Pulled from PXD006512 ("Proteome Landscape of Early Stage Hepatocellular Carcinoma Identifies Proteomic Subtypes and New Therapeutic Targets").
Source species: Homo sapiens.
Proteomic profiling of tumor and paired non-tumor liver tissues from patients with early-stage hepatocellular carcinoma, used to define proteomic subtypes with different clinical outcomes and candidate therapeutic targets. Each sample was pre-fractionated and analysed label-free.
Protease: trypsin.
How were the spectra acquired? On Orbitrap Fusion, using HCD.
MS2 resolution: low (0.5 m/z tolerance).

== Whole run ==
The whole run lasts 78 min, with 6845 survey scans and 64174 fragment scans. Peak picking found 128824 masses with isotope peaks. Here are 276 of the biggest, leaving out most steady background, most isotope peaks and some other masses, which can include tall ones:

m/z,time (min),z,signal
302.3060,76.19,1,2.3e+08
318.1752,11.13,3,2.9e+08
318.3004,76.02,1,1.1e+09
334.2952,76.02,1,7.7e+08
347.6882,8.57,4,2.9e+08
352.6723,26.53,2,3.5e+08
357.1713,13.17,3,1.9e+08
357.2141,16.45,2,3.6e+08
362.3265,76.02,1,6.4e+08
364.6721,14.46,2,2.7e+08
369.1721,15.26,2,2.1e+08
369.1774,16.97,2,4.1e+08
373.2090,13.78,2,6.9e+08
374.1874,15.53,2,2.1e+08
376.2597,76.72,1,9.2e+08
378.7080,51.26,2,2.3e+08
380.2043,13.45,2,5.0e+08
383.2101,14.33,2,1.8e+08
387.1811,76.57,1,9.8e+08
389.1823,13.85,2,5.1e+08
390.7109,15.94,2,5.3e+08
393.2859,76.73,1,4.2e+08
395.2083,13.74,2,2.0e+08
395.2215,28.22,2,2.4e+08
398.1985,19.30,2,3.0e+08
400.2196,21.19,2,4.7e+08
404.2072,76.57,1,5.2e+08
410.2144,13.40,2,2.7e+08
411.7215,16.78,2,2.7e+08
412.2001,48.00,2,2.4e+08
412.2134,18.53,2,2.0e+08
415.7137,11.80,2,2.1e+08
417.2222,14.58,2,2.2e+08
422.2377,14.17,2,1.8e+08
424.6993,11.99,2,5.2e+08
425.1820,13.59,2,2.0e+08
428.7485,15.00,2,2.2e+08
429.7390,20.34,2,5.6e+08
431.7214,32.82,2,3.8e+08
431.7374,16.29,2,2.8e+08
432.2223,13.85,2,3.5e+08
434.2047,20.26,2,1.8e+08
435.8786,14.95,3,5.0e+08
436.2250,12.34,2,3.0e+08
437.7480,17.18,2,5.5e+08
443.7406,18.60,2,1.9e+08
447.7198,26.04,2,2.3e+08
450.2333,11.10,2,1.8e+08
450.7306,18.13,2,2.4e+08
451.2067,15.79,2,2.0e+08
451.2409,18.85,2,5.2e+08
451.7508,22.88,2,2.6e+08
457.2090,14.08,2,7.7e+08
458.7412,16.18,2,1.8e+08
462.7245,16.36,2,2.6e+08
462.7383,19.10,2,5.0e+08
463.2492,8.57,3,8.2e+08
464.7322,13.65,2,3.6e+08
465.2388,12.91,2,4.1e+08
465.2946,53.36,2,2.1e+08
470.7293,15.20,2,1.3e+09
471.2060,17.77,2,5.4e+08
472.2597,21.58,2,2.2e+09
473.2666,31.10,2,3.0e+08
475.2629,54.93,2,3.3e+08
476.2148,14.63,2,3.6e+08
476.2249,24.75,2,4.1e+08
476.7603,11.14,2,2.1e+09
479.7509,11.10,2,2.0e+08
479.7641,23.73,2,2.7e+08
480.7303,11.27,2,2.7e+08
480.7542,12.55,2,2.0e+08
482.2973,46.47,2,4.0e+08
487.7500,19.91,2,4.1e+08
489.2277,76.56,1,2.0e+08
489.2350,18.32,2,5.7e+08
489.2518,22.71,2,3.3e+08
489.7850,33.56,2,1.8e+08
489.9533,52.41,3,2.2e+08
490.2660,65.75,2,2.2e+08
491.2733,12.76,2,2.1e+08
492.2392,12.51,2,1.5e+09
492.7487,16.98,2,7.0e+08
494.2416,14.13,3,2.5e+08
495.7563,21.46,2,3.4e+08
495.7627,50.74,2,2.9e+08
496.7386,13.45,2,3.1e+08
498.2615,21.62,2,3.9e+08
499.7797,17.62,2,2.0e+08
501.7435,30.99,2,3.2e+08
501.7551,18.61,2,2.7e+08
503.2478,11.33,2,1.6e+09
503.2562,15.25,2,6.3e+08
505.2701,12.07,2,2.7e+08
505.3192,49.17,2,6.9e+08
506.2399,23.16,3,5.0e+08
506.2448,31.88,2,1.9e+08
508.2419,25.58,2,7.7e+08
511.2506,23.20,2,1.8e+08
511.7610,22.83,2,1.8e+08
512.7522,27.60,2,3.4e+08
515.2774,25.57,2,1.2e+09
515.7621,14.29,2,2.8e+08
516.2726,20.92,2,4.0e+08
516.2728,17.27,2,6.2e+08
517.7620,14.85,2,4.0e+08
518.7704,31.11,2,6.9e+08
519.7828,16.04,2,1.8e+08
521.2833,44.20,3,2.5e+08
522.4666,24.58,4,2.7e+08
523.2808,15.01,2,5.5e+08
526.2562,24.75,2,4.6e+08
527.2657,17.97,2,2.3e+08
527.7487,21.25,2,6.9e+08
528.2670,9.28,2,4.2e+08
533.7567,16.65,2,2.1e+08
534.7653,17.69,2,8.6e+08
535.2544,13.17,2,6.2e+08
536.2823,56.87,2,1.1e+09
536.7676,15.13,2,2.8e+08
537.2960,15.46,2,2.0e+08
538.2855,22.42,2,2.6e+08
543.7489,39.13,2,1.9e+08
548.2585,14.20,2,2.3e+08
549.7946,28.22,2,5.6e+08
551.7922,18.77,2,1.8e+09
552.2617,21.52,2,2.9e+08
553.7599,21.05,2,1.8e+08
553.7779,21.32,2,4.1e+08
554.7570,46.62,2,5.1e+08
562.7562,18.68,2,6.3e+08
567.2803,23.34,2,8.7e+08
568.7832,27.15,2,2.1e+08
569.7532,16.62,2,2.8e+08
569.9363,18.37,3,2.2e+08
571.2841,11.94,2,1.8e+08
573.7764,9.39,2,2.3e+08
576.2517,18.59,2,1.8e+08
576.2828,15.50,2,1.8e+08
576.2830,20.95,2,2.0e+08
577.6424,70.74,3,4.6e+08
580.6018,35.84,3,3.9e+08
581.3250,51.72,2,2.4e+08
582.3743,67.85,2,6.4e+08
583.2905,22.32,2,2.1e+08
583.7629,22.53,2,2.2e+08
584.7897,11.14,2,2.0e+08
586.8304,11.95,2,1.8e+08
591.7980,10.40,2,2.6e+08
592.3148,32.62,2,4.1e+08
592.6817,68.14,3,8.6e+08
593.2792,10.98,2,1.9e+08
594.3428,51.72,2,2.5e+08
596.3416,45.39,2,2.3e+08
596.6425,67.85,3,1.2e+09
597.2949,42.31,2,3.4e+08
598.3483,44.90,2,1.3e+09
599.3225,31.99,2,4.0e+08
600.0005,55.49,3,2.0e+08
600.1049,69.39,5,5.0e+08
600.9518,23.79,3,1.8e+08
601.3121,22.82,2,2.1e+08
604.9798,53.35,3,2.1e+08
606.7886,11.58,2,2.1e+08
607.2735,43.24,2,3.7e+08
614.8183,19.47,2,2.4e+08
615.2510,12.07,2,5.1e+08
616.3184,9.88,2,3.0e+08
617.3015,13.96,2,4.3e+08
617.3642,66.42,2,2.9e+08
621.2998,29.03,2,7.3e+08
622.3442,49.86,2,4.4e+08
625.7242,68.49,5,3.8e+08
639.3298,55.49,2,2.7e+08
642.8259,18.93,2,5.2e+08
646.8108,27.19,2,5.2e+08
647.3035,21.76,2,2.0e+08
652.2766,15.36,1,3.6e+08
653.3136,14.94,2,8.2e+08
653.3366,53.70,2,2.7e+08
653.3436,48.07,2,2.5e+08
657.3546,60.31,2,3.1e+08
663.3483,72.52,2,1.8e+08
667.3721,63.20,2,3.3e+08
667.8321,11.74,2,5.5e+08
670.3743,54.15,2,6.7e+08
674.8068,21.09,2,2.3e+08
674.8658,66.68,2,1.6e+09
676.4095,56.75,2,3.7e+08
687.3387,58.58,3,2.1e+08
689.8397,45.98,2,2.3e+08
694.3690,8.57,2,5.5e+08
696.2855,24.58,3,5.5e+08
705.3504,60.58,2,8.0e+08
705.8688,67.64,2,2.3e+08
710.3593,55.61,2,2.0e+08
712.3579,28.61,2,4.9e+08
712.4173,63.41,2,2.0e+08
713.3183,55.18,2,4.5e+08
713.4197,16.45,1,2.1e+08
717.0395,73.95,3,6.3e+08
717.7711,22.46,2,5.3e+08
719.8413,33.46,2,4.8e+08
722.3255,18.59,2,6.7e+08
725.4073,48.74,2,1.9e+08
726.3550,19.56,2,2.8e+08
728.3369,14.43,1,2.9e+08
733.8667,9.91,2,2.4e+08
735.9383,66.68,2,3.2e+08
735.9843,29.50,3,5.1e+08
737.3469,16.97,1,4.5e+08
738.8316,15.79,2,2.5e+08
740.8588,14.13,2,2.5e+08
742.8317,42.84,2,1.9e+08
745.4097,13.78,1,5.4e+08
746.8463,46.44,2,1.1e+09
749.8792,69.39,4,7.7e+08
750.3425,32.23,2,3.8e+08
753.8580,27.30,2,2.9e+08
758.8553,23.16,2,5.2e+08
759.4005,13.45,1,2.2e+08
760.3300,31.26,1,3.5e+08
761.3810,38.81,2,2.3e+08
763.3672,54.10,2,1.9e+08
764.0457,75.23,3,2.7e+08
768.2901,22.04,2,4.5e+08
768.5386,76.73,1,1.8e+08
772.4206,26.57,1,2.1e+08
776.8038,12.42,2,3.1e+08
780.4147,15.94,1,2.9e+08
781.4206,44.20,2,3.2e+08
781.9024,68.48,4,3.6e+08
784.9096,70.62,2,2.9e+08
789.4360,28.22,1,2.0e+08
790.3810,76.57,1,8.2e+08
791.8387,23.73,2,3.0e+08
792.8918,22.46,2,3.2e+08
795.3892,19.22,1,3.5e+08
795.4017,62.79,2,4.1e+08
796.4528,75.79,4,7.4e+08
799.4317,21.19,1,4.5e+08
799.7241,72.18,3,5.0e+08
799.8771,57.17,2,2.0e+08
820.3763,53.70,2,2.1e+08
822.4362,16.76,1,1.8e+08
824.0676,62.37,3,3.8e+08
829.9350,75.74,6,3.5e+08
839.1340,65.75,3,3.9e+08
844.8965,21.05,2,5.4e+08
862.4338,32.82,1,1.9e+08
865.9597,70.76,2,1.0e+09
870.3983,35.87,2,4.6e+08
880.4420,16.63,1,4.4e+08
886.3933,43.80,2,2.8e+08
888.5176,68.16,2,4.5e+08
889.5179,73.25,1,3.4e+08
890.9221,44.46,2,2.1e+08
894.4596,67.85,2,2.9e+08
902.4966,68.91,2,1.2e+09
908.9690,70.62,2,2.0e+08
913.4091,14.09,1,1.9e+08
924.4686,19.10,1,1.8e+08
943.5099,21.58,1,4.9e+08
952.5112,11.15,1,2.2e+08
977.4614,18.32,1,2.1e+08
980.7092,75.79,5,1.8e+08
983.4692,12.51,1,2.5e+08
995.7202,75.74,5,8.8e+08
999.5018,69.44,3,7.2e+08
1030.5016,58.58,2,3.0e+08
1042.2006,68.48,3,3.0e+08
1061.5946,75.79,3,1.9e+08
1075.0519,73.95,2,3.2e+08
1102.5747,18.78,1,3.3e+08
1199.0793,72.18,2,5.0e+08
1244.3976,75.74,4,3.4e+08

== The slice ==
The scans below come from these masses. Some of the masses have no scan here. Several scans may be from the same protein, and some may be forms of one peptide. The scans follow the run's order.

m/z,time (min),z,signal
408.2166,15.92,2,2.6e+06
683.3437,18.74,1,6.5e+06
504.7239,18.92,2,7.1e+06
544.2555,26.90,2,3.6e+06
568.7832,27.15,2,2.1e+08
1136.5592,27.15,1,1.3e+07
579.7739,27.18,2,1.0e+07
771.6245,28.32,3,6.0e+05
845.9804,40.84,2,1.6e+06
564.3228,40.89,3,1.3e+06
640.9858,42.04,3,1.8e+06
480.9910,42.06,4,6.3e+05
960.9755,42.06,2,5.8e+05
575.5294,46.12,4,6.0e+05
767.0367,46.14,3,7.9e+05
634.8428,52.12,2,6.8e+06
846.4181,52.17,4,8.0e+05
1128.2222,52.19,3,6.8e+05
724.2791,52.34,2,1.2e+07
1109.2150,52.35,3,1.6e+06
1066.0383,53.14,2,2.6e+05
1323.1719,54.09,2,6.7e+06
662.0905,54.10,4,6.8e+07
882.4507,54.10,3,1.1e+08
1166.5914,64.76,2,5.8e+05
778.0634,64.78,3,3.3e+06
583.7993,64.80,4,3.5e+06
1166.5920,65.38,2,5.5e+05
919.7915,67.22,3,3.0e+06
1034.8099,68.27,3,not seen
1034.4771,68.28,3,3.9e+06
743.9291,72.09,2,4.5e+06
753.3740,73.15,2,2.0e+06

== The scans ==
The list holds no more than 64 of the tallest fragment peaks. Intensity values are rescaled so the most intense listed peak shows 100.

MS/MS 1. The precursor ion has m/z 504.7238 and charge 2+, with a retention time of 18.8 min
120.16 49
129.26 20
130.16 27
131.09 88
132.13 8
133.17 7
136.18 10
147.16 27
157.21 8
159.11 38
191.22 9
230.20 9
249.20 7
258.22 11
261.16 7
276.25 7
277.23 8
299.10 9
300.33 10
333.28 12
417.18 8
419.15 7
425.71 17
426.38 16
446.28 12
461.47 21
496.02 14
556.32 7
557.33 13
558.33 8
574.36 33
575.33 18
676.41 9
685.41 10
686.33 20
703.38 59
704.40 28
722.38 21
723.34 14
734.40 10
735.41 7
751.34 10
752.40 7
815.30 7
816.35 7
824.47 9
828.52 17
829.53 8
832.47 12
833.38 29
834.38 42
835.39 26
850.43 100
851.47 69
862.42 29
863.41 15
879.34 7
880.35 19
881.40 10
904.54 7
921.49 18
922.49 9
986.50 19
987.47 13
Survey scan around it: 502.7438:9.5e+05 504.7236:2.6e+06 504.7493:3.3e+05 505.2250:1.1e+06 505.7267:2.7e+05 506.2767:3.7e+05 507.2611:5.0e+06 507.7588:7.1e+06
Shortlist:
1. SAFEYGGQK, carrying a sodium ion in place of a proton (+21.982 Da) at an undetermined site - probable
Source protein: Delta-1-pyrroline-5-carboxylate dehydrogenase, mitochondrial (ALDH4A1, P30038)
Fragment ions: 120.16 immonium F, 130.16 y1-NH3, 131.09 a2, 136.18 immonium Y, 147.16 y1, 159.11 b2, 258.22 y2-NH3, 425.71 y7++, 461.47 y8++, 496.02 prec-H2O++, 686.33 y6-NH3, 703.38 y6, 704.40 y6 13C, 734.40 b7, 832.47 y7-H2O, 833.38 y7-NH3, 850.43 y7, 851.47 y7 13C, 862.42 b8, 863.41 b8 13C, 904.54 y8-NH3, 921.49 y8, 922.49 y8 13C

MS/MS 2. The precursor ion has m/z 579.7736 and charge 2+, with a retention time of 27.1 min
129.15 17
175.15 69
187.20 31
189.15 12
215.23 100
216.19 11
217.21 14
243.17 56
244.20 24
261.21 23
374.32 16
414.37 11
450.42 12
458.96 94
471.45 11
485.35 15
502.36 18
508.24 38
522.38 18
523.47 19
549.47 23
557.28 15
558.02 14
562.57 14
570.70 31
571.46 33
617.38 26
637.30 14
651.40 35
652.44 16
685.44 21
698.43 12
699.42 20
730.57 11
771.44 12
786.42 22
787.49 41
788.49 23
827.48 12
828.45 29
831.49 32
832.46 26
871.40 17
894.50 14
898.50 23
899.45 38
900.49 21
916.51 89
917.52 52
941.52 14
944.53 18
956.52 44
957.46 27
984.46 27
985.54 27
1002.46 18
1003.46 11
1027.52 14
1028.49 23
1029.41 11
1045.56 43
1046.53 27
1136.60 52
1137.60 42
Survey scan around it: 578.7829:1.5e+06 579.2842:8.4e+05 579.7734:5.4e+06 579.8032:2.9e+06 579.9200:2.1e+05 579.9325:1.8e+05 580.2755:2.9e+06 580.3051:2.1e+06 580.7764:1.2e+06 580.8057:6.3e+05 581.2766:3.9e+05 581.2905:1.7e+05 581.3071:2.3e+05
Shortlist:
1. LEQDEYALR with a sodium ion in place of a proton (+21.982 Da); the site is not settled - probable
Source protein: Trifunctional enzyme subunit beta, mitochondrial (HADHB, P55084)
Fragment ions: 175.15 y1, 215.23 a2, 243.17 b2, 458.96 y7++, 508.24 b4, 522.38 y4, 523.47 y8++, 570.70 prec-H2O++, 637.30 b5, 651.40 y5, 652.44 y5 13C, 871.40 b7, 899.45 y7-NH3, 900.49 y7-NH3 13C, 916.51 y7, 917.52 y7 13C, 984.46 b8, 1027.52 y8-H2O, 1028.49 y8-NH3, 1029.41 y8-NH3 13C, 1045.56 y8, 1046.53 y8 13C

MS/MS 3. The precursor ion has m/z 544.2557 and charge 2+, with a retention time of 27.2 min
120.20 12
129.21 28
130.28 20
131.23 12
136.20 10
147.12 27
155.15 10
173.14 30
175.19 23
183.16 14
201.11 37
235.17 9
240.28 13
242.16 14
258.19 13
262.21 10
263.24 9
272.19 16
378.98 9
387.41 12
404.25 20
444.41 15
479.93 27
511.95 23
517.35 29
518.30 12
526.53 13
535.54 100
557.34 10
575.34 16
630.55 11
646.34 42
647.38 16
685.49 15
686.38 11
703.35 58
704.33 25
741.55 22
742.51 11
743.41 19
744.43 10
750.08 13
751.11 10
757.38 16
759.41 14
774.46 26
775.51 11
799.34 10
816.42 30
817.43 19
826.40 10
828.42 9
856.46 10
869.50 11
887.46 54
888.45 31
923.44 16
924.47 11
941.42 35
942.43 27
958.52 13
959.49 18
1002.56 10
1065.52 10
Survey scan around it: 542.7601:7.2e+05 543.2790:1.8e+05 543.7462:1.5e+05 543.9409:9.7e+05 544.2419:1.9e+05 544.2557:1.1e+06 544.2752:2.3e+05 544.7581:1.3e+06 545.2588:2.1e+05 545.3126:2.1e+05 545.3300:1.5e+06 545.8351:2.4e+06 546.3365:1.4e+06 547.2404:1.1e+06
Shortlist: not identified

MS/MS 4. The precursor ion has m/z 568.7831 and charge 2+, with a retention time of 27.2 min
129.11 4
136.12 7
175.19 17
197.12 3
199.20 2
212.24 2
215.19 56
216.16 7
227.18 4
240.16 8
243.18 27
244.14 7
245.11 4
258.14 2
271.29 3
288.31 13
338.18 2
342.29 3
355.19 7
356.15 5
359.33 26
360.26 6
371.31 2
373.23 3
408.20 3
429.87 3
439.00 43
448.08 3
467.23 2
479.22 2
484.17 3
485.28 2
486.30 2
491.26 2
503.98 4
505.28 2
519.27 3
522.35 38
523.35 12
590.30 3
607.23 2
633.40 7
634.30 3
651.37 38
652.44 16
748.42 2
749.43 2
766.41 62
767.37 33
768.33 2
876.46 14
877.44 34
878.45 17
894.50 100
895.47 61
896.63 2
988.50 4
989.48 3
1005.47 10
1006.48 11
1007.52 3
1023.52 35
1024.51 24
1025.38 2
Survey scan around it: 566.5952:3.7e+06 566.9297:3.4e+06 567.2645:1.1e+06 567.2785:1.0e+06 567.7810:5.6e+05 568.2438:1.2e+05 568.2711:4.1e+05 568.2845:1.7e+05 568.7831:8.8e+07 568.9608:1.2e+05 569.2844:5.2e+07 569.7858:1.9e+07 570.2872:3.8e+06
Compared with scan 2, this peptide measures about 21.98 Da lighter. Shared peaks include scan 2's b2, y1, y4 and y5. Shifted by that mass: scan 2's b4 to 486.30, y7 to 894.50, y8 to 1023.52.
Shortlist:
1. LEQDEYALR - confident
Source protein: Trifunctional enzyme subunit beta, mitochondrial (HADHB, P55084)
Fragment ions: 136.12 immonium Y, 175.19 y1, 215.19 a2, 243.18 b2, 271.29 y2-NH3, 288.31 y2, 342.29 y3-NH3, 359.33 y3, 360.26 y3 13C, 371.31 b3, 486.30 b4, 505.28 y4-NH3, 522.35 y4, 523.35 y4 13C, 633.40 y5-H2O, 651.37 y5, 652.44 y5 13C, 748.42 y6-H2O, 749.43 y6-NH3, 766.41 y6, 767.37 y6 13C, 876.46 y7-H2O, 877.44 y7-NH3, 878.45 y7-NH3 13C, 894.50 y7, 895.47 y7 13C, 1005.47 y8-H2O, 1006.48 y8-NH3, 1007.52 y8-NH3 13C, 1023.52 y8, 1024.51 y8 13C

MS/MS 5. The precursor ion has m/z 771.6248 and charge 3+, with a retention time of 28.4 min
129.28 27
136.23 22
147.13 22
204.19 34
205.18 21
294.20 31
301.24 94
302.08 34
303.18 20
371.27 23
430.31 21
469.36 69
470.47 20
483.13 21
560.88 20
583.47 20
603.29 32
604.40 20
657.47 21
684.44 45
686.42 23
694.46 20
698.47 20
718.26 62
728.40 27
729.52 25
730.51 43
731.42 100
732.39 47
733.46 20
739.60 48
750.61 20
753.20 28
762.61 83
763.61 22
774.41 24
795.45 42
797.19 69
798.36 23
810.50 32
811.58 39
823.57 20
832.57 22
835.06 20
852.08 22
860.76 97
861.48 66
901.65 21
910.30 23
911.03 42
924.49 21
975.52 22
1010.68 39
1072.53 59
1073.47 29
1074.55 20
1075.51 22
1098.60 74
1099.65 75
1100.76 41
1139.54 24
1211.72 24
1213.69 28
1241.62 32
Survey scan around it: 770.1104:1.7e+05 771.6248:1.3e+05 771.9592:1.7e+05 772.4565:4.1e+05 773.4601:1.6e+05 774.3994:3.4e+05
Shortlist:
1. N[+0.9840]SWGHHDC[+57.0215]SHEEDAGVEC[+57.0215]SV - probable
Source protein: Macrophage receptor MARCO (MARCO, Q9UEW3)
Fragment ions: 371.27 b3-H2O, 739.60 b12++ or y13++, 797.19 y14++ or b13++, 823.57 b14-H2O++, 832.57 b14++, 852.08 b15-H2O++, 860.76 b15++, 910.30 b16++, 1098.60 b19++, 1099.65 y19++

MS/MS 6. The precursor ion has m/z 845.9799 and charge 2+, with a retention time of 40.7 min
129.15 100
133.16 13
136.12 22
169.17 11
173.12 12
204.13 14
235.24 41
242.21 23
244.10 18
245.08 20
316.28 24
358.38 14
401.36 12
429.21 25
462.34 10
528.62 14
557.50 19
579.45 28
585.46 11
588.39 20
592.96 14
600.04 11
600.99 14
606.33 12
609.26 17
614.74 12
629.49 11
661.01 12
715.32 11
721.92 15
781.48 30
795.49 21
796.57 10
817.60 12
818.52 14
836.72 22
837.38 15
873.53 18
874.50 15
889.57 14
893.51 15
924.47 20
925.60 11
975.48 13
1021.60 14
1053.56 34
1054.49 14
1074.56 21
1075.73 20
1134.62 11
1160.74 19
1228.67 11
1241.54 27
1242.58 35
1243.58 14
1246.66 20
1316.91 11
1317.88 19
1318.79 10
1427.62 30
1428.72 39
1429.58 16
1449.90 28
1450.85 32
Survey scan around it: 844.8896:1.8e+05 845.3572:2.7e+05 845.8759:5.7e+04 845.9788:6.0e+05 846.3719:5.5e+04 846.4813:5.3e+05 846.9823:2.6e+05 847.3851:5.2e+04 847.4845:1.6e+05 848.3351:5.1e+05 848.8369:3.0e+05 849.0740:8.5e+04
Shortlist:
1. LKPAFIKPYGTVTAAN - confident
Source protein: Trifunctional enzyme subunit beta, mitochondrial (HADHB, P55084)
Fragment ions: 133.16 y1, 136.12 immonium Y, 204.13 y2, 242.21 b2, 557.50 b5, 781.48 b7-NH3, 893.51 y9, 1021.60 y10, 1134.62 y11, 1449.90 y14

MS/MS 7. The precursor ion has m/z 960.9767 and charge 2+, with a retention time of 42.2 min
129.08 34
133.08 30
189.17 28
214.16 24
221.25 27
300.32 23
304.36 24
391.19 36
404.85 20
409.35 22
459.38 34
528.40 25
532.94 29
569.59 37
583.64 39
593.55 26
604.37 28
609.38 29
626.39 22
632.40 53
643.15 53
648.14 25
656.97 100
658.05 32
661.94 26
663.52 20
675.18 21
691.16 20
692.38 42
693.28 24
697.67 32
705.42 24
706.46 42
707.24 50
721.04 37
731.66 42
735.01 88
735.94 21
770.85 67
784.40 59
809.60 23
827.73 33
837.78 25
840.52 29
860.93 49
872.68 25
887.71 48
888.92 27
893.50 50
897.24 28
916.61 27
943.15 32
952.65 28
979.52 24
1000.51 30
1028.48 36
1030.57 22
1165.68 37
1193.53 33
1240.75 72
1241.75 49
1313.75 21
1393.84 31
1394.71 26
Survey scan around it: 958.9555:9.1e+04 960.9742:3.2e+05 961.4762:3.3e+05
Shortlist:
1. FTC[+57.0215]SGKPIHHFVGVSTF - confident
Source protein: Alcohol dehydrogenase 1C (ADH1C, P00326)
Fragment ions: 221.25 a2, 391.19 b3-H2O, 409.35 b3, 583.64 b10++, 609.38 y6, 656.97 b11++, 663.52 b6-H2O, 706.46 b12++, 735.01 b13++, 887.71 y16++, 893.50 y8, 1000.51 a9, 1028.48 b9, 1030.57 y9, 1165.68 b10, 1240.75 y11, 1241.75 y11 13C, 1393.84 b12-H2O

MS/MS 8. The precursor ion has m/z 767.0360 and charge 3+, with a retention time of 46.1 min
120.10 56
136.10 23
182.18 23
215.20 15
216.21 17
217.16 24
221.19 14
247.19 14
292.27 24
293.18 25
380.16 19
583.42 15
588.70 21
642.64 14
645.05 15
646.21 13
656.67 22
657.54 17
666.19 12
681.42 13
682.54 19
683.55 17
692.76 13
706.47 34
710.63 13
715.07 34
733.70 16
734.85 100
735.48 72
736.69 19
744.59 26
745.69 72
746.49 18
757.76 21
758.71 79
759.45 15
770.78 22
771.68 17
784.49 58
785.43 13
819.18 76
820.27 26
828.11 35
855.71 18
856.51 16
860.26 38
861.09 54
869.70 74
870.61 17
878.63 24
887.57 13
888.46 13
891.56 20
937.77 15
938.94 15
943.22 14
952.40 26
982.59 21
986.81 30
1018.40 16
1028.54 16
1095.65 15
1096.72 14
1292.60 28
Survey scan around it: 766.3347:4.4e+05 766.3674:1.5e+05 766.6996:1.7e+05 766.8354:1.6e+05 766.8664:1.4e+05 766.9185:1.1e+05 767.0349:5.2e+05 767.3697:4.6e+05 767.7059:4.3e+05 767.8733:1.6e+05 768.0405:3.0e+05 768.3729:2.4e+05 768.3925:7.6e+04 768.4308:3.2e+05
Against scan 7, the neutral mass is about 378.15 Da heavier. Shared peaks include scan 7's b9, b10++, b11++, b12++ and b13++.
Shortlist:
1. FTC[+57.0215]SGKPIHHFVGVSTFSQY - confident
Source protein: Alcohol dehydrogenase 1C (ADH1C, P00326)
Fragment ions: 120.10 immonium F, 136.10 immonium Y, 182.18 y1, 221.19 a2, 293.18 y2-NH3, 380.16 y3-NH3, 583.42 b10++, 645.05 y5, 656.67 b11++, 681.42 b6, 706.47 b12++, 734.85 b13++, 784.49 b14++, 819.18 b15-H2O++, 828.11 b15++, 869.70 b16-H2O++, 878.63 b16++, 888.46 y8, 891.56 b8, 952.40 b17++, 1028.54 b9

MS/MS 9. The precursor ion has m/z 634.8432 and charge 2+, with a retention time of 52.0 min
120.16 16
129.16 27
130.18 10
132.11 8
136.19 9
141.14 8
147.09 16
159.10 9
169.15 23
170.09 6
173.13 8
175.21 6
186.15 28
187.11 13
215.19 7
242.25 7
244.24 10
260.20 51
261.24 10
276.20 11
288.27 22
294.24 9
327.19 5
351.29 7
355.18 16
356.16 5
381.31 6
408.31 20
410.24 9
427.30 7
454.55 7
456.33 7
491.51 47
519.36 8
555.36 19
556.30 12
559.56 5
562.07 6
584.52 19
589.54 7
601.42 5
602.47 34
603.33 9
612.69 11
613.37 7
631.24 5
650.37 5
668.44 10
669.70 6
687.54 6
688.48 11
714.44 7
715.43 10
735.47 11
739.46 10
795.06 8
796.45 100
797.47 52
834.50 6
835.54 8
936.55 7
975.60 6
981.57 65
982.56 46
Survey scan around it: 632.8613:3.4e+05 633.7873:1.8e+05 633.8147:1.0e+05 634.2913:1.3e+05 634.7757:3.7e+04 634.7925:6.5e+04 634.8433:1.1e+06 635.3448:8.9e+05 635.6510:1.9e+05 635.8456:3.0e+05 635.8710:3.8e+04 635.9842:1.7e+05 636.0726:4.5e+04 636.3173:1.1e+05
Shortlist:
1. TWK[+57.0215]GAIFGGFK - likely
Source protein: Alcohol dehydrogenase 1C (ADH1C, P00326), if the peptide is right
Fragment ions: 120.16 immonium F, 129.16 y1-H2O, 147.09 y1, 159.10 immonium W, 260.20 a2, 276.20 y2-H2O, 288.27 b2, 294.24 y2, 351.29 y3, 408.31 y4, 456.33 b3-NH3, 491.51 y9++, 555.36 y5, 584.52 y10++, 601.42 b5, 650.37 y6-H2O, 668.44 y6, 714.44 b6, 739.46 y7, 796.45 y8, 797.47 y8 13C, 975.60 b9, 981.57 y9, 982.56 y9 13C

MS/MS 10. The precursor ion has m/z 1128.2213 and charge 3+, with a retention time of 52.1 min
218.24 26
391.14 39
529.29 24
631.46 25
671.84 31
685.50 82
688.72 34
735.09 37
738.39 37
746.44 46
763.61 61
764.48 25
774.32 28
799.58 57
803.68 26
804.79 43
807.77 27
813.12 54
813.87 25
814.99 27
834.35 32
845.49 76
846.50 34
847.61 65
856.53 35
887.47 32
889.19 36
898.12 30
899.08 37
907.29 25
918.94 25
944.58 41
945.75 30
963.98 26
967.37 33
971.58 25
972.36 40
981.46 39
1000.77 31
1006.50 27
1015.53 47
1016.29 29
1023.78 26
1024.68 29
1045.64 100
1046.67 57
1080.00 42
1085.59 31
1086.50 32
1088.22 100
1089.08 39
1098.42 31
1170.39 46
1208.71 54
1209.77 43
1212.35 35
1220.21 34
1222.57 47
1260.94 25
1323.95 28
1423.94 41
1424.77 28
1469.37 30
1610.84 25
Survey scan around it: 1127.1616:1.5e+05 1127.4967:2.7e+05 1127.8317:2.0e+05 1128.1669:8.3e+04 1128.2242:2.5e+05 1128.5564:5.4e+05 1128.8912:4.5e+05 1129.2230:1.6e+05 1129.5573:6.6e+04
Shortlist:
1. FTC[+57.0215]SGK[+57.0215]PIHHFVGVSTFSQYTVVDENAVAK - possible
2. FTC[+57.0215]SGKPIH[+57.0215]HFVGVSTFSQYTVVDENAVAK - unlikely
The site of the modification is ambiguous.
Source protein: Alcohol dehydrogenase 1C (ADH1C, P00326), if the peptide is right
Fragment ions (top candidate): 218.24 y2, 631.46 y6, 685.50 b11++, 735.09 b12++, 738.39 b6, 746.44 y7, 763.61 b13++, 813.87 b21+++, 845.49 y8, 846.50 y8 13C, 856.53 b15++, 898.12 b16-H2O++, 907.29 b16++, 944.58 y9, 945.75 y9 13C, 971.58 b17-H2O++, 1045.64 y10, 1046.67 y10 13C, 1085.59 b9, 1088.22 b19++, 1208.71 y11, 1209.77 y11 13C, 1220.21 b21++, 1222.57 b10, 1260.94 b22-H2O++, 1423.94 y13, 1424.77 y13 13C

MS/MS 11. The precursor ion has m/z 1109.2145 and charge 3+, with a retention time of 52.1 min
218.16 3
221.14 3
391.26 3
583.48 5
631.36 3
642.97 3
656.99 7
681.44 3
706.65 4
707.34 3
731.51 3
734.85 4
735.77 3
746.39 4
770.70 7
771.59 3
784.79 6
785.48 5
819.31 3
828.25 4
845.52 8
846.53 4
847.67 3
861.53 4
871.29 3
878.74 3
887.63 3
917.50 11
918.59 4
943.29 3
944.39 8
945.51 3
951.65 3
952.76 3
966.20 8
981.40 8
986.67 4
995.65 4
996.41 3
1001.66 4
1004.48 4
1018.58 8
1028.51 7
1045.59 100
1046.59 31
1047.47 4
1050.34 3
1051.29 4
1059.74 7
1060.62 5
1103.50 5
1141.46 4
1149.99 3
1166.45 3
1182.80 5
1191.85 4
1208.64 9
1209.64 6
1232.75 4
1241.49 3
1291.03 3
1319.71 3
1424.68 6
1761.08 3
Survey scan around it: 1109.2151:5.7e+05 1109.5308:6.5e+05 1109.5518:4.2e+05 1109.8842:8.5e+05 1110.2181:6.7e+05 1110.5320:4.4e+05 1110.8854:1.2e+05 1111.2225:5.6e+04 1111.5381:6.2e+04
Relative to scan 8, this peptide measures about 1026.54 Da heavier. Recurring here: scan 8's b6, b10++, b11++ and b13++. Moved by the same mass: scan 8's y1 to 1208.64 (y11 here).
Shortlist:
1. FTC[+57.0215]SGKPIHHFVGVSTFSQYTVVDENAVAK - confident
Source protein: Alcohol dehydrogenase 1C (ADH1C, P00326)
Fragment ions: 218.16 y2, 221.14 a2, 391.26 b3-H2O, 583.48 b10++, 631.36 y6, 656.99 b11++, 681.44 b6, 734.85 b13++, 746.39 y7, 845.52 y8, 846.53 y8 13C, 995.65 b18++, 1045.59 y10, 1046.59 y10 13C, 1059.74 b19++, 1208.64 y11, 1209.64 y11 13C, 1319.71 y12-NH3

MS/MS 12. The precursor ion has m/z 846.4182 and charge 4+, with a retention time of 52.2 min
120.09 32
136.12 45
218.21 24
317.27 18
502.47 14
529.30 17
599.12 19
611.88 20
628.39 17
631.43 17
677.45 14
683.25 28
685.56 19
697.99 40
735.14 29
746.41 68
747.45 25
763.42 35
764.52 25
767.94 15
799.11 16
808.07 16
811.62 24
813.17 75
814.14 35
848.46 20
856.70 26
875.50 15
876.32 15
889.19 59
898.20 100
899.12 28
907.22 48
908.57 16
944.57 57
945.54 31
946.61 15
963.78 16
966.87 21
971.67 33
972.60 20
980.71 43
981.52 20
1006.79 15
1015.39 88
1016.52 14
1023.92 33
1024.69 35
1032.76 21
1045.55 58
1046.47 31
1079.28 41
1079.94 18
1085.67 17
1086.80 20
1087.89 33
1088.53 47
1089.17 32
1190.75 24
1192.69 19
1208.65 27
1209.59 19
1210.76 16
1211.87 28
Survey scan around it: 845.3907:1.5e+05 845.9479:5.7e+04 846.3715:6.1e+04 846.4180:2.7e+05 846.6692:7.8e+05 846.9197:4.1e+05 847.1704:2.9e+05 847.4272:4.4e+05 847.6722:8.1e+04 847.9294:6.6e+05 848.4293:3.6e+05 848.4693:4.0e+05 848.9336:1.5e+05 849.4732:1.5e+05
Shortlist:
1. FTC[+57.0215]SGK[+57.0215]PIHHFVGVSTFSQYTVVDENAVAK - possible
2. FTC[+57.0215]SGKPIH[+57.0215]HFVGVSTFSQYTVVDENAVAK - unlikely
3. FTC[+57.0215]SGKPIHH[+57.0215]FVGVSTFSQYTVVDENAVAK - unlikely
The site of the modification is ambiguous.
Source protein: Alcohol dehydrogenase 1C (ADH1C, P00326), if the peptide is right
Fragment ions (top candidate): 120.09 immonium F, 136.12 immonium Y, 218.21 y2, 317.27 y3, 502.47 y5, 611.88 b10++, 631.43 y6, 683.25 b18+++, 685.56 b11++, 735.14 b12++, 746.41 y7, 747.45 y7 13C, 763.42 b13++, 813.17 b14++, 856.70 b15++, 898.20 b16-H2O++, 907.22 b16++, 944.57 y9, 945.54 y9 13C, 971.67 b17-H2O++, 980.71 b17++, 1023.92 b18++, 1045.55 y10, 1046.47 y10 13C, 1079.28 y29+++ or b19-H2O++, 1085.67 b9, 1087.89 b19++, 1208.65 y11, 1209.59 y11 13C

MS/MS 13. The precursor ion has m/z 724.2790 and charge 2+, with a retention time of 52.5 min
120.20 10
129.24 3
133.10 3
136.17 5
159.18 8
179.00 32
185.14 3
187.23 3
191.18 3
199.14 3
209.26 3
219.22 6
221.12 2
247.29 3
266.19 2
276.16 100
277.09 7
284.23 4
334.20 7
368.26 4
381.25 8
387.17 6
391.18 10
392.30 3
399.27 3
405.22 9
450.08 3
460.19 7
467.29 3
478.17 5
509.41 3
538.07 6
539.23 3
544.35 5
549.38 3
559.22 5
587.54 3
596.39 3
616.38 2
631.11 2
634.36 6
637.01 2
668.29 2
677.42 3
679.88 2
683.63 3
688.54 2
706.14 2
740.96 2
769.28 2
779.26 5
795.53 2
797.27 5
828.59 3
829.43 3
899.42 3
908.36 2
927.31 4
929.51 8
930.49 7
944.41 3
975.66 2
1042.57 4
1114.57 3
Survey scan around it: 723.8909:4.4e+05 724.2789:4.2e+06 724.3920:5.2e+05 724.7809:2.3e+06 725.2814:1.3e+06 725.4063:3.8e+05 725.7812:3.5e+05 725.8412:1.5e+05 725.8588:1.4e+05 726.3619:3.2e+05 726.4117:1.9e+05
Shortlist:
1. C[+57.0215]DDSVGYFVEPC[+57.0215] - confident
Source protein: Delta-1-pyrroline-5-carboxylate dehydrogenase, mitochondrial (ALDH4A1, P30038)
Fragment ions: 120.20 immonium F, 133.10 a1, 136.17 immonium Y, 179.00 y1, 276.16 y2 or b2, 387.17 y3-H2O, 391.18 b3, 392.30 b3 13C, 405.22 y3, 460.19 b4-H2O, 478.17 b4, 559.22 b5-H2O, 779.26 b7-H2O, 797.27 b7, 944.41 b8

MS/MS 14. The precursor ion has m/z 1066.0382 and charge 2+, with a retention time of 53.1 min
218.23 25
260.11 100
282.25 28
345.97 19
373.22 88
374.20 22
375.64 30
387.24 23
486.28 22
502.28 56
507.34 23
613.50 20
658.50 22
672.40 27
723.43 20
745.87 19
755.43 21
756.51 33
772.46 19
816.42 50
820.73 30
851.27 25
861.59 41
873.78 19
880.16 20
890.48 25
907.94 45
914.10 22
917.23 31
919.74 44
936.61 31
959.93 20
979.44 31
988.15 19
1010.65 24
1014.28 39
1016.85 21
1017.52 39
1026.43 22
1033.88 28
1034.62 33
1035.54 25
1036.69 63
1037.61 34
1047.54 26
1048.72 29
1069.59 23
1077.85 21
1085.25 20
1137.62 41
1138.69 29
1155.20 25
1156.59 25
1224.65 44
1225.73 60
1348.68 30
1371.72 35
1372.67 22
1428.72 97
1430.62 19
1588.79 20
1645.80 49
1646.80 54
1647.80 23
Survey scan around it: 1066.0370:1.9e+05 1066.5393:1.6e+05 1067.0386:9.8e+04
Shortlist:
1. VC[+57.0215]LIGC[+57.0215]GFSTGYGSAVK[+57.0215]VAK - likely
Source protein: Alcohol dehydrogenase 1C (ADH1C, P00326), if the peptide is right
Fragment ions: 218.23 y2, 260.11 b2, 373.22 b3, 374.20 b3 13C, 486.28 b4, 502.28 y4, 672.40 y6, 816.42 y8, 880.16 y17++, 907.94 b17++, 936.61 y18++, 979.44 y9, 1016.85 y19++, 1036.69 y10, 1037.61 y10 13C, 1137.62 y11, 1138.69 y11 13C, 1224.65 y12, 1371.72 y13, 1428.72 y14, 1588.79 y15, 1645.80 y16, 1646.80 y16 13C

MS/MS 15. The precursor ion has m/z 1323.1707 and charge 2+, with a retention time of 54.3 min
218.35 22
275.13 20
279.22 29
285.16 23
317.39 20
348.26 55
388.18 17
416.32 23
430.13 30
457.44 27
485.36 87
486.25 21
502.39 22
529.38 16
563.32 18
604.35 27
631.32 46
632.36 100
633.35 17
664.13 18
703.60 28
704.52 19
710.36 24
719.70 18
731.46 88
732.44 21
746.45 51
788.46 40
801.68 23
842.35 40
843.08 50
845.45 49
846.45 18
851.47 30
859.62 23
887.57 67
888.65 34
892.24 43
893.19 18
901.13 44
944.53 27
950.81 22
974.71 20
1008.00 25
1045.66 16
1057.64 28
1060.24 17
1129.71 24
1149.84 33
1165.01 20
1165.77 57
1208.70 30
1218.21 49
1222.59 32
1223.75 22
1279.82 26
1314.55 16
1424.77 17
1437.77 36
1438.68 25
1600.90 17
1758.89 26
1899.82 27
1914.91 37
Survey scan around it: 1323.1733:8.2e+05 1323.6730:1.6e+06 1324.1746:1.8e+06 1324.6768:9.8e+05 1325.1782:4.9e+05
Compared with scan 11, this peptide measures about 680.29 Da lighter. The peaks in common include scan 11's y2, y6, y7, y8, y10 and y11. Moved by the same mass, divided by the ion's charge: scan 11's b19++ to 719.70 (b13++ here).
Shortlist:
1. PIHHFVGVSTFSQYTVVDENAVAK - confident
Source protein: Alcohol dehydrogenase 1C (ADH1C, P00326)
Fragment ions: 218.35 y2, 317.39 y3, 348.26 b3, 388.18 y4, 485.36 b4, 486.25 b4 13C, 502.39 y5, 604.35 a5, 631.32 y6, 632.36 b5, 633.35 b5 13C, 719.70 b13++, 731.46 b6, 732.44 b6 13C, 746.45 y7, 788.46 b7, 845.45 y8, 846.45 y8 13C, 851.47 b15++, 859.62 a8, 887.57 b8, 888.65 b8 13C, 901.13 b16++, 944.53 y9, 950.81 b17++, 974.71 b9, 1008.00 b18++ or y19++, 1045.66 y10, 1057.64 b10-H2O, 1129.71 b20++, 1149.84 y21++, 1208.70 y11, 1218.21 y22++, 1222.59 b11, 1223.75 b11 13C, 1437.77 b13, 1438.68 b13 13C, 1600.90 b14, 1758.89 y16, 1914.91 y18

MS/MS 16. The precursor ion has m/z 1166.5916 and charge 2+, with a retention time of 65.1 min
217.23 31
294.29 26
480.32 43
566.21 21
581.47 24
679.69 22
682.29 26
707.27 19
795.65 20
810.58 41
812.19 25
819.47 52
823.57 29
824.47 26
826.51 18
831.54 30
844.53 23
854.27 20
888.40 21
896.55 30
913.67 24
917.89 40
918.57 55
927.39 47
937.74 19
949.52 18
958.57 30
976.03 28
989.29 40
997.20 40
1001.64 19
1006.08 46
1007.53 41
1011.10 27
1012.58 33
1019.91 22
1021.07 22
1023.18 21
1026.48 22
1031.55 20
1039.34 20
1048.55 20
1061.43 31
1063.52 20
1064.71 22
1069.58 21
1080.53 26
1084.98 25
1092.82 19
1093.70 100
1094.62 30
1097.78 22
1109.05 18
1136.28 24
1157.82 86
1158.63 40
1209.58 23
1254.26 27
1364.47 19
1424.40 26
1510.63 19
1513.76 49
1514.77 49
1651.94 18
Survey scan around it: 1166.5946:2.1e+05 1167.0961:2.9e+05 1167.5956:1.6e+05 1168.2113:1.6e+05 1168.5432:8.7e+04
Shortlist:
1. FPPVLLRPGEEYDHTTWFK - confident
Source protein: Galactose mutarotase (GALM, Q96C23)
Fragment ions: 217.23 a2, 294.29 y2, 480.32 y3, 581.47 y4, 682.29 y5, 795.65 a7, 819.47 y6, 823.57 b7, 937.74 y15-H2O++, 1080.53 y8-NH3, 1097.78 y8, 1157.82 prec-H2O++, 1209.58 y9-NH3, 1513.76 b13, 1514.77 b13 13C

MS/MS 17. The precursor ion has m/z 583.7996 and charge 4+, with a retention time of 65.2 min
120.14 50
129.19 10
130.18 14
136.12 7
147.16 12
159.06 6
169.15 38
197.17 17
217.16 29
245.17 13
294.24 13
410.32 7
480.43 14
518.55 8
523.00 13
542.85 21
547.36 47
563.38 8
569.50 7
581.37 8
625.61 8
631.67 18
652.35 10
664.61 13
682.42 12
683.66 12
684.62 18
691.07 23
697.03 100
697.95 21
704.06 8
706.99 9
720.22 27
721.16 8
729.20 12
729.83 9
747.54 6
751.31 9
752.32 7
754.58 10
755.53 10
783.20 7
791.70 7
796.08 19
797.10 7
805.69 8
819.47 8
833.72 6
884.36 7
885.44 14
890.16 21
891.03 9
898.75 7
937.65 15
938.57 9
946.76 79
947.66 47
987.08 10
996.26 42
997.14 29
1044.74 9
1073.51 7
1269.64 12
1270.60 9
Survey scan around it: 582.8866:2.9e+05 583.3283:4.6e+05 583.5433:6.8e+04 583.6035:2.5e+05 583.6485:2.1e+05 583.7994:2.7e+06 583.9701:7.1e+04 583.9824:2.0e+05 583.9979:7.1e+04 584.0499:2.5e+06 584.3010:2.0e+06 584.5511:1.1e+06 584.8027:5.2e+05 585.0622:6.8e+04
The same neutral mass as scan 16, in a different charge state and at about the same time. Recurring here: that scan's y2, y4, y5 and y6.
Shortlist:
1. FPPVLLRPGEEYDHTTWFK - confident
Source protein: Galactose mutarotase (GALM, Q96C23)
Fragment ions: 120.14 immonium F, 129.19 y1-H2O, 130.18 y1-NH3, 136.12 immonium Y, 147.16 y1, 159.06 immonium W, 217.16 a2, 245.17 b2, 294.24 y2, 410.32 y6++, 480.43 y3 or b9-H2O++, 563.38 y4-H2O, 581.37 y4, 631.67 y15+++, 664.61 y16+++, 682.42 y5, 697.03 y17+++, 706.99 y11++, 729.20 y18+++, 805.69 b7-H2O, 819.47 y6, 833.72 y13++, 890.16 y14++, 937.65 y15-H2O++, 946.76 y15++, 987.08 y16-H2O++, 996.26 y16++, 1044.74 y17++

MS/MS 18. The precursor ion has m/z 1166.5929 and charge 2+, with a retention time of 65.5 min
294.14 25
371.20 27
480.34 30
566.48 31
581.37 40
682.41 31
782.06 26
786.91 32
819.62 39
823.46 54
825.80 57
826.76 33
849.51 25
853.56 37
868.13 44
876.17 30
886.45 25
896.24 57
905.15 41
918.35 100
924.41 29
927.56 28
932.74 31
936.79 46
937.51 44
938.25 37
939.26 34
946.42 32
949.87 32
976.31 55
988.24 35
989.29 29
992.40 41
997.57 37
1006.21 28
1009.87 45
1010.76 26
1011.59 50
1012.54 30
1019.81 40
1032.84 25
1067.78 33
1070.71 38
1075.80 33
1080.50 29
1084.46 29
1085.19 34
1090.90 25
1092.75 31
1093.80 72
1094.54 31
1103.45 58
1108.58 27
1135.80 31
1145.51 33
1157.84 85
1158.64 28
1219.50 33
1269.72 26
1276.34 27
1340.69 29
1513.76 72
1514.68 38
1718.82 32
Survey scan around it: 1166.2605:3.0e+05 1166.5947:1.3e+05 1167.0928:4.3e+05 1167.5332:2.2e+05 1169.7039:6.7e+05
The same neutral mass as scan 17, at another charge and at about the same time. Shared peaks include scan 17's y2, y4, y5, y6 and y15++.
Shortlist:
1. FPPVLLRPGEEYDHTTWFK - confident
Source protein: Galactose mutarotase (GALM, Q96C23)
Fragment ions: 294.14 y2, 480.34 y3, 581.37 y4, 682.41 y5, 819.62 y6, 823.46 b7, 946.42 y15++, 1080.50 y8-NH3, 1157.84 prec-H2O++, 1513.76 b13, 1514.68 b13 13C

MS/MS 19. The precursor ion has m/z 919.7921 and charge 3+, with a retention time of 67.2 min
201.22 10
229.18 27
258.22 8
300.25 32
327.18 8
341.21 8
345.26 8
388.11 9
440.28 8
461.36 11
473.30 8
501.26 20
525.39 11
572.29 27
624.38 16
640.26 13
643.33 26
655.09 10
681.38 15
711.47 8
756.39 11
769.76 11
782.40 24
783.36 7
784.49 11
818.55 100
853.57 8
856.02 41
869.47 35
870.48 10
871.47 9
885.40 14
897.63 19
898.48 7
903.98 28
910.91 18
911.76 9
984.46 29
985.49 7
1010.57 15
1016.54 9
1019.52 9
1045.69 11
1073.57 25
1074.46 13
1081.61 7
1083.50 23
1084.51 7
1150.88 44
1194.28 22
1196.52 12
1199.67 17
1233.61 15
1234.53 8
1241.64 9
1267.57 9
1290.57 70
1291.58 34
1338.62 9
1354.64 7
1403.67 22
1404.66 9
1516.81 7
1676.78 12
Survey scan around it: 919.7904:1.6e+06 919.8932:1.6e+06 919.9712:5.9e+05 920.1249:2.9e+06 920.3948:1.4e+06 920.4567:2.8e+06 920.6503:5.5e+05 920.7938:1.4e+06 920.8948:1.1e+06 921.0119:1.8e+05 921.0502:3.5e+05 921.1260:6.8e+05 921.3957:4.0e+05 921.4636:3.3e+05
Shortlist:
1. IDAASPLEK[+57.0215]VC[+57.0215]LIGC[+57.0215]GFSTGYGSAVK - likely
Source protein: Alcohol dehydrogenase 1C (ADH1C, P00326), if the peptide is right
Fragment ions: 201.22 a2, 229.18 b2, 300.25 b3, 341.21 y7++, 440.28 b5-H2O, 461.36 y5, 624.38 y6, 681.38 y7, 782.40 y8, 783.36 y8 13C, 869.47 y9, 870.48 y9 13C, 1016.54 y10, 1045.69 y19++, 1073.57 y11, 1074.46 y11 13C, 1081.61 b10, 1150.88 y21++, 1194.28 y22++, 1233.61 y12, 1234.53 y12 13C, 1241.64 b11, 1290.57 y13, 1291.58 y13 13C, 1354.64 b12, 1403.67 y14, 1404.66 y14 13C, 1516.81 y15, 1676.78 y16

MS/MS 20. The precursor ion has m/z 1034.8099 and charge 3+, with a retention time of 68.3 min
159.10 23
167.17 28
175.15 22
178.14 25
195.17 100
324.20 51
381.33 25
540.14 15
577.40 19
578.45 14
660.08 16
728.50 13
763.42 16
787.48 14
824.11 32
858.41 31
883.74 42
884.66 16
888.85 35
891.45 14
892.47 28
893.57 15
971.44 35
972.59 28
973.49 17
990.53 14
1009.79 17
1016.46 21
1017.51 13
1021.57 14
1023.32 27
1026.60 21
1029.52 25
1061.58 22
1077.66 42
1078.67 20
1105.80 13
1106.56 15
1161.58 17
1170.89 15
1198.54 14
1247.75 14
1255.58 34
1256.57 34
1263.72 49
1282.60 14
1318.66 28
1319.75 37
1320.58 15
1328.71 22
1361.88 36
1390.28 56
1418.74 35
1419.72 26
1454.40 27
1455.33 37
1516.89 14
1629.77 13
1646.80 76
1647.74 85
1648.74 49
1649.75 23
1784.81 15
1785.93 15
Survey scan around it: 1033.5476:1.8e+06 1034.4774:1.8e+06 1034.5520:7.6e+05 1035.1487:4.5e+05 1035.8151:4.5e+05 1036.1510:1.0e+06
Shortlist:
1. GHEGPVWQVAWAHPMYGNILASC[+57.0215]SYDR picked at isotope +1 - possible
2. GHEGPVWQVAWAHPMYGN[+0.9840]ILASC[+57.0215]SYDR - unlikely
The 1 Da shift has two readings: isotope or deamidation.
Source protein: Protein SEC13 homolog (SEC13, P55735), if the peptide is right
Fragment ions (top candidate): 159.10 immonium W, 167.17 a2, 175.15 y1, 178.14 b2-NH3, 195.17 b2, 324.20 b3, 381.33 b4, 577.40 b6, 660.08 b12++, 728.50 b13++, 763.42 b7, 787.48 y6, 824.11 y14++, 858.41 y7, 883.74 b24+++ or y15-H2O++, 891.45 b8, 892.47 y15++, 971.44 y8, 990.53 b9, 1009.79 b18++ or y26-H2O+++, 1061.58 b10, 1198.54 y10, 1247.75 b11, 1255.58 y11, 1318.66 b12, 1418.74 y12, 1419.72 y12 13C, 1454.40 y25++, 1455.33 b26-H2O++, 1629.77 y14-NH3, 1646.80 y14, 1647.74 y14 13C

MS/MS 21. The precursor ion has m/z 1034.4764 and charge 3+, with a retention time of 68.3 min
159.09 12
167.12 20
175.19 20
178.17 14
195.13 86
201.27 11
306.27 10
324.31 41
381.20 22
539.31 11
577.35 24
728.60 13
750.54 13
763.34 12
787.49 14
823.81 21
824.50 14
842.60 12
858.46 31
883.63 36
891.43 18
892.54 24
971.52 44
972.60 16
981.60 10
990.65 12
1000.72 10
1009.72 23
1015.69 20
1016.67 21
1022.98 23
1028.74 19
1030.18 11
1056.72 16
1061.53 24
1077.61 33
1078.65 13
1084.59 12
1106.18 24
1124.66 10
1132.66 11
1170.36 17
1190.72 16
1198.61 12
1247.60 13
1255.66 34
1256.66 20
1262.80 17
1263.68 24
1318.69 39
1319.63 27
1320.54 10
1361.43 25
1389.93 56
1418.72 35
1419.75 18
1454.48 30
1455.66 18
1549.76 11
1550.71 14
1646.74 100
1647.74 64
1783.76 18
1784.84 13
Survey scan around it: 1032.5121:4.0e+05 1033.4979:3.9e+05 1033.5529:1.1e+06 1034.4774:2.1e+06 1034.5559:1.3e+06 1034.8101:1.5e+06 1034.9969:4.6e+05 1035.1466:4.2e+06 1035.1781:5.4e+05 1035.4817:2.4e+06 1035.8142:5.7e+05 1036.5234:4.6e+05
Shortlist:
1. GHEGPVWQVAWAHPMYGNILASC[+57.0215]SYDR - confident
Source protein: Protein SEC13 homolog (SEC13, P55735)
Fragment ions: 159.09 immonium W, 167.12 a2, 175.19 y1, 195.13 b2, 306.27 b3-H2O, 324.31 b3, 381.20 b4, 577.35 b6, 728.60 b13++, 763.34 b7, 787.49 y6, 823.81 y14++, 842.60 b15++ or y21+++, 858.46 y7, 891.43 b8, 892.54 y15++, 971.52 y8, 972.60 y8 13C, 990.65 b9, 1000.72 b18-H2O++, 1009.72 b18++, 1015.69 y26+++, 1028.74 prec-H2O+++, 1056.72 y18++, 1061.53 b10, 1084.59 y9, 1106.18 y19++, 1170.36 y20++, 1198.61 y10, 1247.60 b11, 1255.66 y11, 1256.66 y11 13C, 1318.69 b12, 1319.63 b12 13C, 1361.43 y23++, 1389.93 y24++, 1418.72 y12, 1419.75 y12 13C, 1454.48 y25++, 1549.76 y13, 1646.74 y14, 1647.74 y14 13C, 1783.76 y15, 1784.84 y15 13C

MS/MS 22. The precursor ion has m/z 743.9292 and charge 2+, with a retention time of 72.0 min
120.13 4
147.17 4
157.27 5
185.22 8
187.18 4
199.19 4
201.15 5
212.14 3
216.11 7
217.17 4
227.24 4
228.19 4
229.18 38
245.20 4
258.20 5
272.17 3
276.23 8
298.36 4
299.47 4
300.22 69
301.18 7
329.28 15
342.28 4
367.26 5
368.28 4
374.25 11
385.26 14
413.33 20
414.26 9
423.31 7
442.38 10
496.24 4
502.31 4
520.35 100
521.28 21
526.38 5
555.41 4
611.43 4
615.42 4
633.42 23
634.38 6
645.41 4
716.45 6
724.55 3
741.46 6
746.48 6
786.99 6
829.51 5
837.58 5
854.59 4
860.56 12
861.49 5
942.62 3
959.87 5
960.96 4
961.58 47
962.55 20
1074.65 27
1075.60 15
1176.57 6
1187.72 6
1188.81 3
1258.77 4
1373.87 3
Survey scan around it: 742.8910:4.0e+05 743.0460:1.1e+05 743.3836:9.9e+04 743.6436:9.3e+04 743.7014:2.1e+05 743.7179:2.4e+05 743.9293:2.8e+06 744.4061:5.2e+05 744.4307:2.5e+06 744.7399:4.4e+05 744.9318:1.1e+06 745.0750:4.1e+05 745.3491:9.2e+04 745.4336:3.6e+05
Shortlist:
1. LDALITNILPFEK - confident
Source protein: Alcohol dehydrogenase 1C (ADH1C, P00326)
Fragment ions: 120.13 immonium F, 147.17 y1, 201.15 a2, 229.18 b2, 258.20 y2-H2O, 272.17 a3, 276.23 y2, 300.22 b3, 385.26 a4, 413.33 b4, 423.31 y3, 502.31 y4-H2O, 520.35 y4, 521.28 y4 13C, 526.38 b5, 615.42 y5-H2O, 633.42 y5, 634.38 y5 13C, 724.55 b7-NH3, 741.46 b7, 746.48 y6, 837.58 b8-NH3, 854.59 b8, 860.56 y7, 861.49 y7 13C, 961.58 y8, 962.55 y8 13C, 1074.65 y9, 1075.60 y9 13C, 1187.72 y10, 1188.81 y10 13C, 1258.77 y11, 1373.87 y12

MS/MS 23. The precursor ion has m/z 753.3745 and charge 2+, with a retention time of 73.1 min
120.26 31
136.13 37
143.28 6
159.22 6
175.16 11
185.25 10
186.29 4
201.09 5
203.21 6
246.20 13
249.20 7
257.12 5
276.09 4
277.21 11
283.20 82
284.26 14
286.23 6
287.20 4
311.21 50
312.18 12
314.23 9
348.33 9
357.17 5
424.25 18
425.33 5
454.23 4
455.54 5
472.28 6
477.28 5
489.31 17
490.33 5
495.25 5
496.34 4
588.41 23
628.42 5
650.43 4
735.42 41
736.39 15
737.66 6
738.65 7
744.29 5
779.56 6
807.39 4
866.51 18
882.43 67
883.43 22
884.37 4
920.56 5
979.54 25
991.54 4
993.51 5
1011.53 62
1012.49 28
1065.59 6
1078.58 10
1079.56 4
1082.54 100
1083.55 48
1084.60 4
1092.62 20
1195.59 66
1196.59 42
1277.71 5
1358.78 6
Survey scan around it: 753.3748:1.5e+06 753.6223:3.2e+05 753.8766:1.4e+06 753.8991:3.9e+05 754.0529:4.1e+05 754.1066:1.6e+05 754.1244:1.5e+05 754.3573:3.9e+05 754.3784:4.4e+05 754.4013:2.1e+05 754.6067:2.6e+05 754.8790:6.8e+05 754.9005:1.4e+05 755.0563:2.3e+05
Shortlist:
1. FYLAEFFVNEAR - confident
Source protein: Gamma-glutamyl hydrolase (GGH, Q92820)
Fragment ions: 136.13 immonium Y, 175.16 y1, 246.20 y2, 283.20 a2, 311.21 b2, 357.17 y3-H2O, 424.25 b3, 425.33 b3 13C, 472.28 y4-NH3, 477.28 b4-H2O, 489.31 y4, 490.33 y4 13C, 495.25 b4, 588.41 y5, 735.42 y6, 736.39 y6 13C, 882.43 y7, 883.43 y7 13C, 993.51 y8-H2O, 1011.53 y8, 1012.49 y8 13C, 1065.59 y9-NH3, 1082.54 y9, 1083.55 y9 13C, 1195.59 y10, 1196.59 y10 13C, 1358.78 y11

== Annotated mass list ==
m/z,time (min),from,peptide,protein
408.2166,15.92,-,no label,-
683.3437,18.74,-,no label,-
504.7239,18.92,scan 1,"SAFEYGGQK and a sodium ion in place of a proton (+21.982 Da), position not fixed by the fragments",ALDH4A1
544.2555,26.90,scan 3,no label,-
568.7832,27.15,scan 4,LEQDEYALR,HADHB
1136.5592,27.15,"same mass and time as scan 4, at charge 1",LEQDEYALR,HADHB
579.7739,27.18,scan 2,"LEQDEYALR and a sodium ion in place of a proton (+21.982 Da), position not fixed by the fragments",HADHB
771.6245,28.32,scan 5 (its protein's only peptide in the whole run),N[+0.9840]SWGHHDC[+57.0215]SHEEDAGVEC[+57.0215]SV,MARCO (rests on one peptide)
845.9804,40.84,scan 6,LKPAFIKPYGTVTAAN,HADHB
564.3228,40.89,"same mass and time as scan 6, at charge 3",LKPAFIKPYGTVTAAN,HADHB
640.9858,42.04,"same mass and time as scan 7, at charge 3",FTC[+57.0215]SGKPIHHFVGVSTF,ADH1C
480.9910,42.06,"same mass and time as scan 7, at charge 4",FTC[+57.0215]SGKPIHHFVGVSTF,ADH1C
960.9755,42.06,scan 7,FTC[+57.0215]SGKPIHHFVGVSTF,ADH1C
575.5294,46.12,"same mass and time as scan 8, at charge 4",FTC[+57.0215]SGKPIHHFVGVSTFSQY,ADH1C
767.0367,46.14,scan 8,FTC[+57.0215]SGKPIHHFVGVSTFSQY,ADH1C
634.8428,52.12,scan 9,TWK[+57.0215]GAIFGGFK (uncertain),"ADH1C, if the peptide is right"
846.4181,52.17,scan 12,FTC[+57.0215]SGK[+57.0215]PIHHFVGVSTFSQYTVVDENAVAK (only a guess),"ADH1C, if the peptide is right"
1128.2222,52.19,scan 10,FTC[+57.0215]SGK[+57.0215]PIHHFVGVSTFSQYTVVDENAVAK (uncertain),"ADH1C, if the peptide is right"
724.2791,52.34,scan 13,C[+57.0215]DDSVGYFVEPC[+57.0215],ALDH4A1
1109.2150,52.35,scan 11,FTC[+57.0215]SGKPIHHFVGVSTFSQYTVVDENAVAK,ADH1C
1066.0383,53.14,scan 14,VC[+57.0215]LIGC[+57.0215]GFSTGYGSAVK[+57.0215]VAK (uncertain),"ADH1C, if the peptide is right"
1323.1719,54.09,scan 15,PIHHFVGVSTFSQYTVVDENAVAK,ADH1C
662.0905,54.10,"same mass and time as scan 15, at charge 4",PIHHFVGVSTFSQYTVVDENAVAK,ADH1C
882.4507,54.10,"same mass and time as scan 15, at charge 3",PIHHFVGVSTFSQYTVVDENAVAK,ADH1C
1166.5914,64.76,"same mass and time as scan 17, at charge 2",FPPVLLRPGEEYDHTTWFK,GALM
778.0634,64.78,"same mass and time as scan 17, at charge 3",FPPVLLRPGEEYDHTTWFK,GALM
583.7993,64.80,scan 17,FPPVLLRPGEEYDHTTWFK,GALM
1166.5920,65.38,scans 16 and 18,FPPVLLRPGEEYDHTTWFK,GALM
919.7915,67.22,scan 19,IDAASPLEK[+57.0215]VC[+57.0215]LIGC[+57.0215]GFSTGYGSAVK (uncertain),"ADH1C, if the peptide is right"
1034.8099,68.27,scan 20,GHEGPVWQVAWAHPMYGNILASC[+57.0215]SYDR picked at isotope +1 (uncertain),"SEC13, if the peptide is right"
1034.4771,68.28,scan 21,GHEGPVWQVAWAHPMYGNILASC[+57.0215]SYDR,SEC13
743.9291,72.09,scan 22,LDALITNILPFEK,ADH1C
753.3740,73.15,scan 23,FYLAEFFVNEAR,GGH

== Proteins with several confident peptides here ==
- Scans 1 and 13: 2 peptides of Delta-1-pyrroline-5-carboxylate dehydrogenase, mitochondrial (ALDH4A1, P30038). These scans cover residues 339-347 and 421-432 of its 563 residues.
- Scans 2, 4 and 6: 2 peptides of Trifunctional enzyme subunit beta, mitochondrial (HADHB, P55084). These scans cover residues 239-247 and 292-307 of its 474 residues.
- Scans 7, 8, 11, 15 and 22: 5 peptides of Alcohol dehydrogenase 1C (ADH1C, P00326). These scans cover residues 131-160 and 343-355 of its 375 residues. Scans 9, 10, 12, 14 and 19 may belong here too.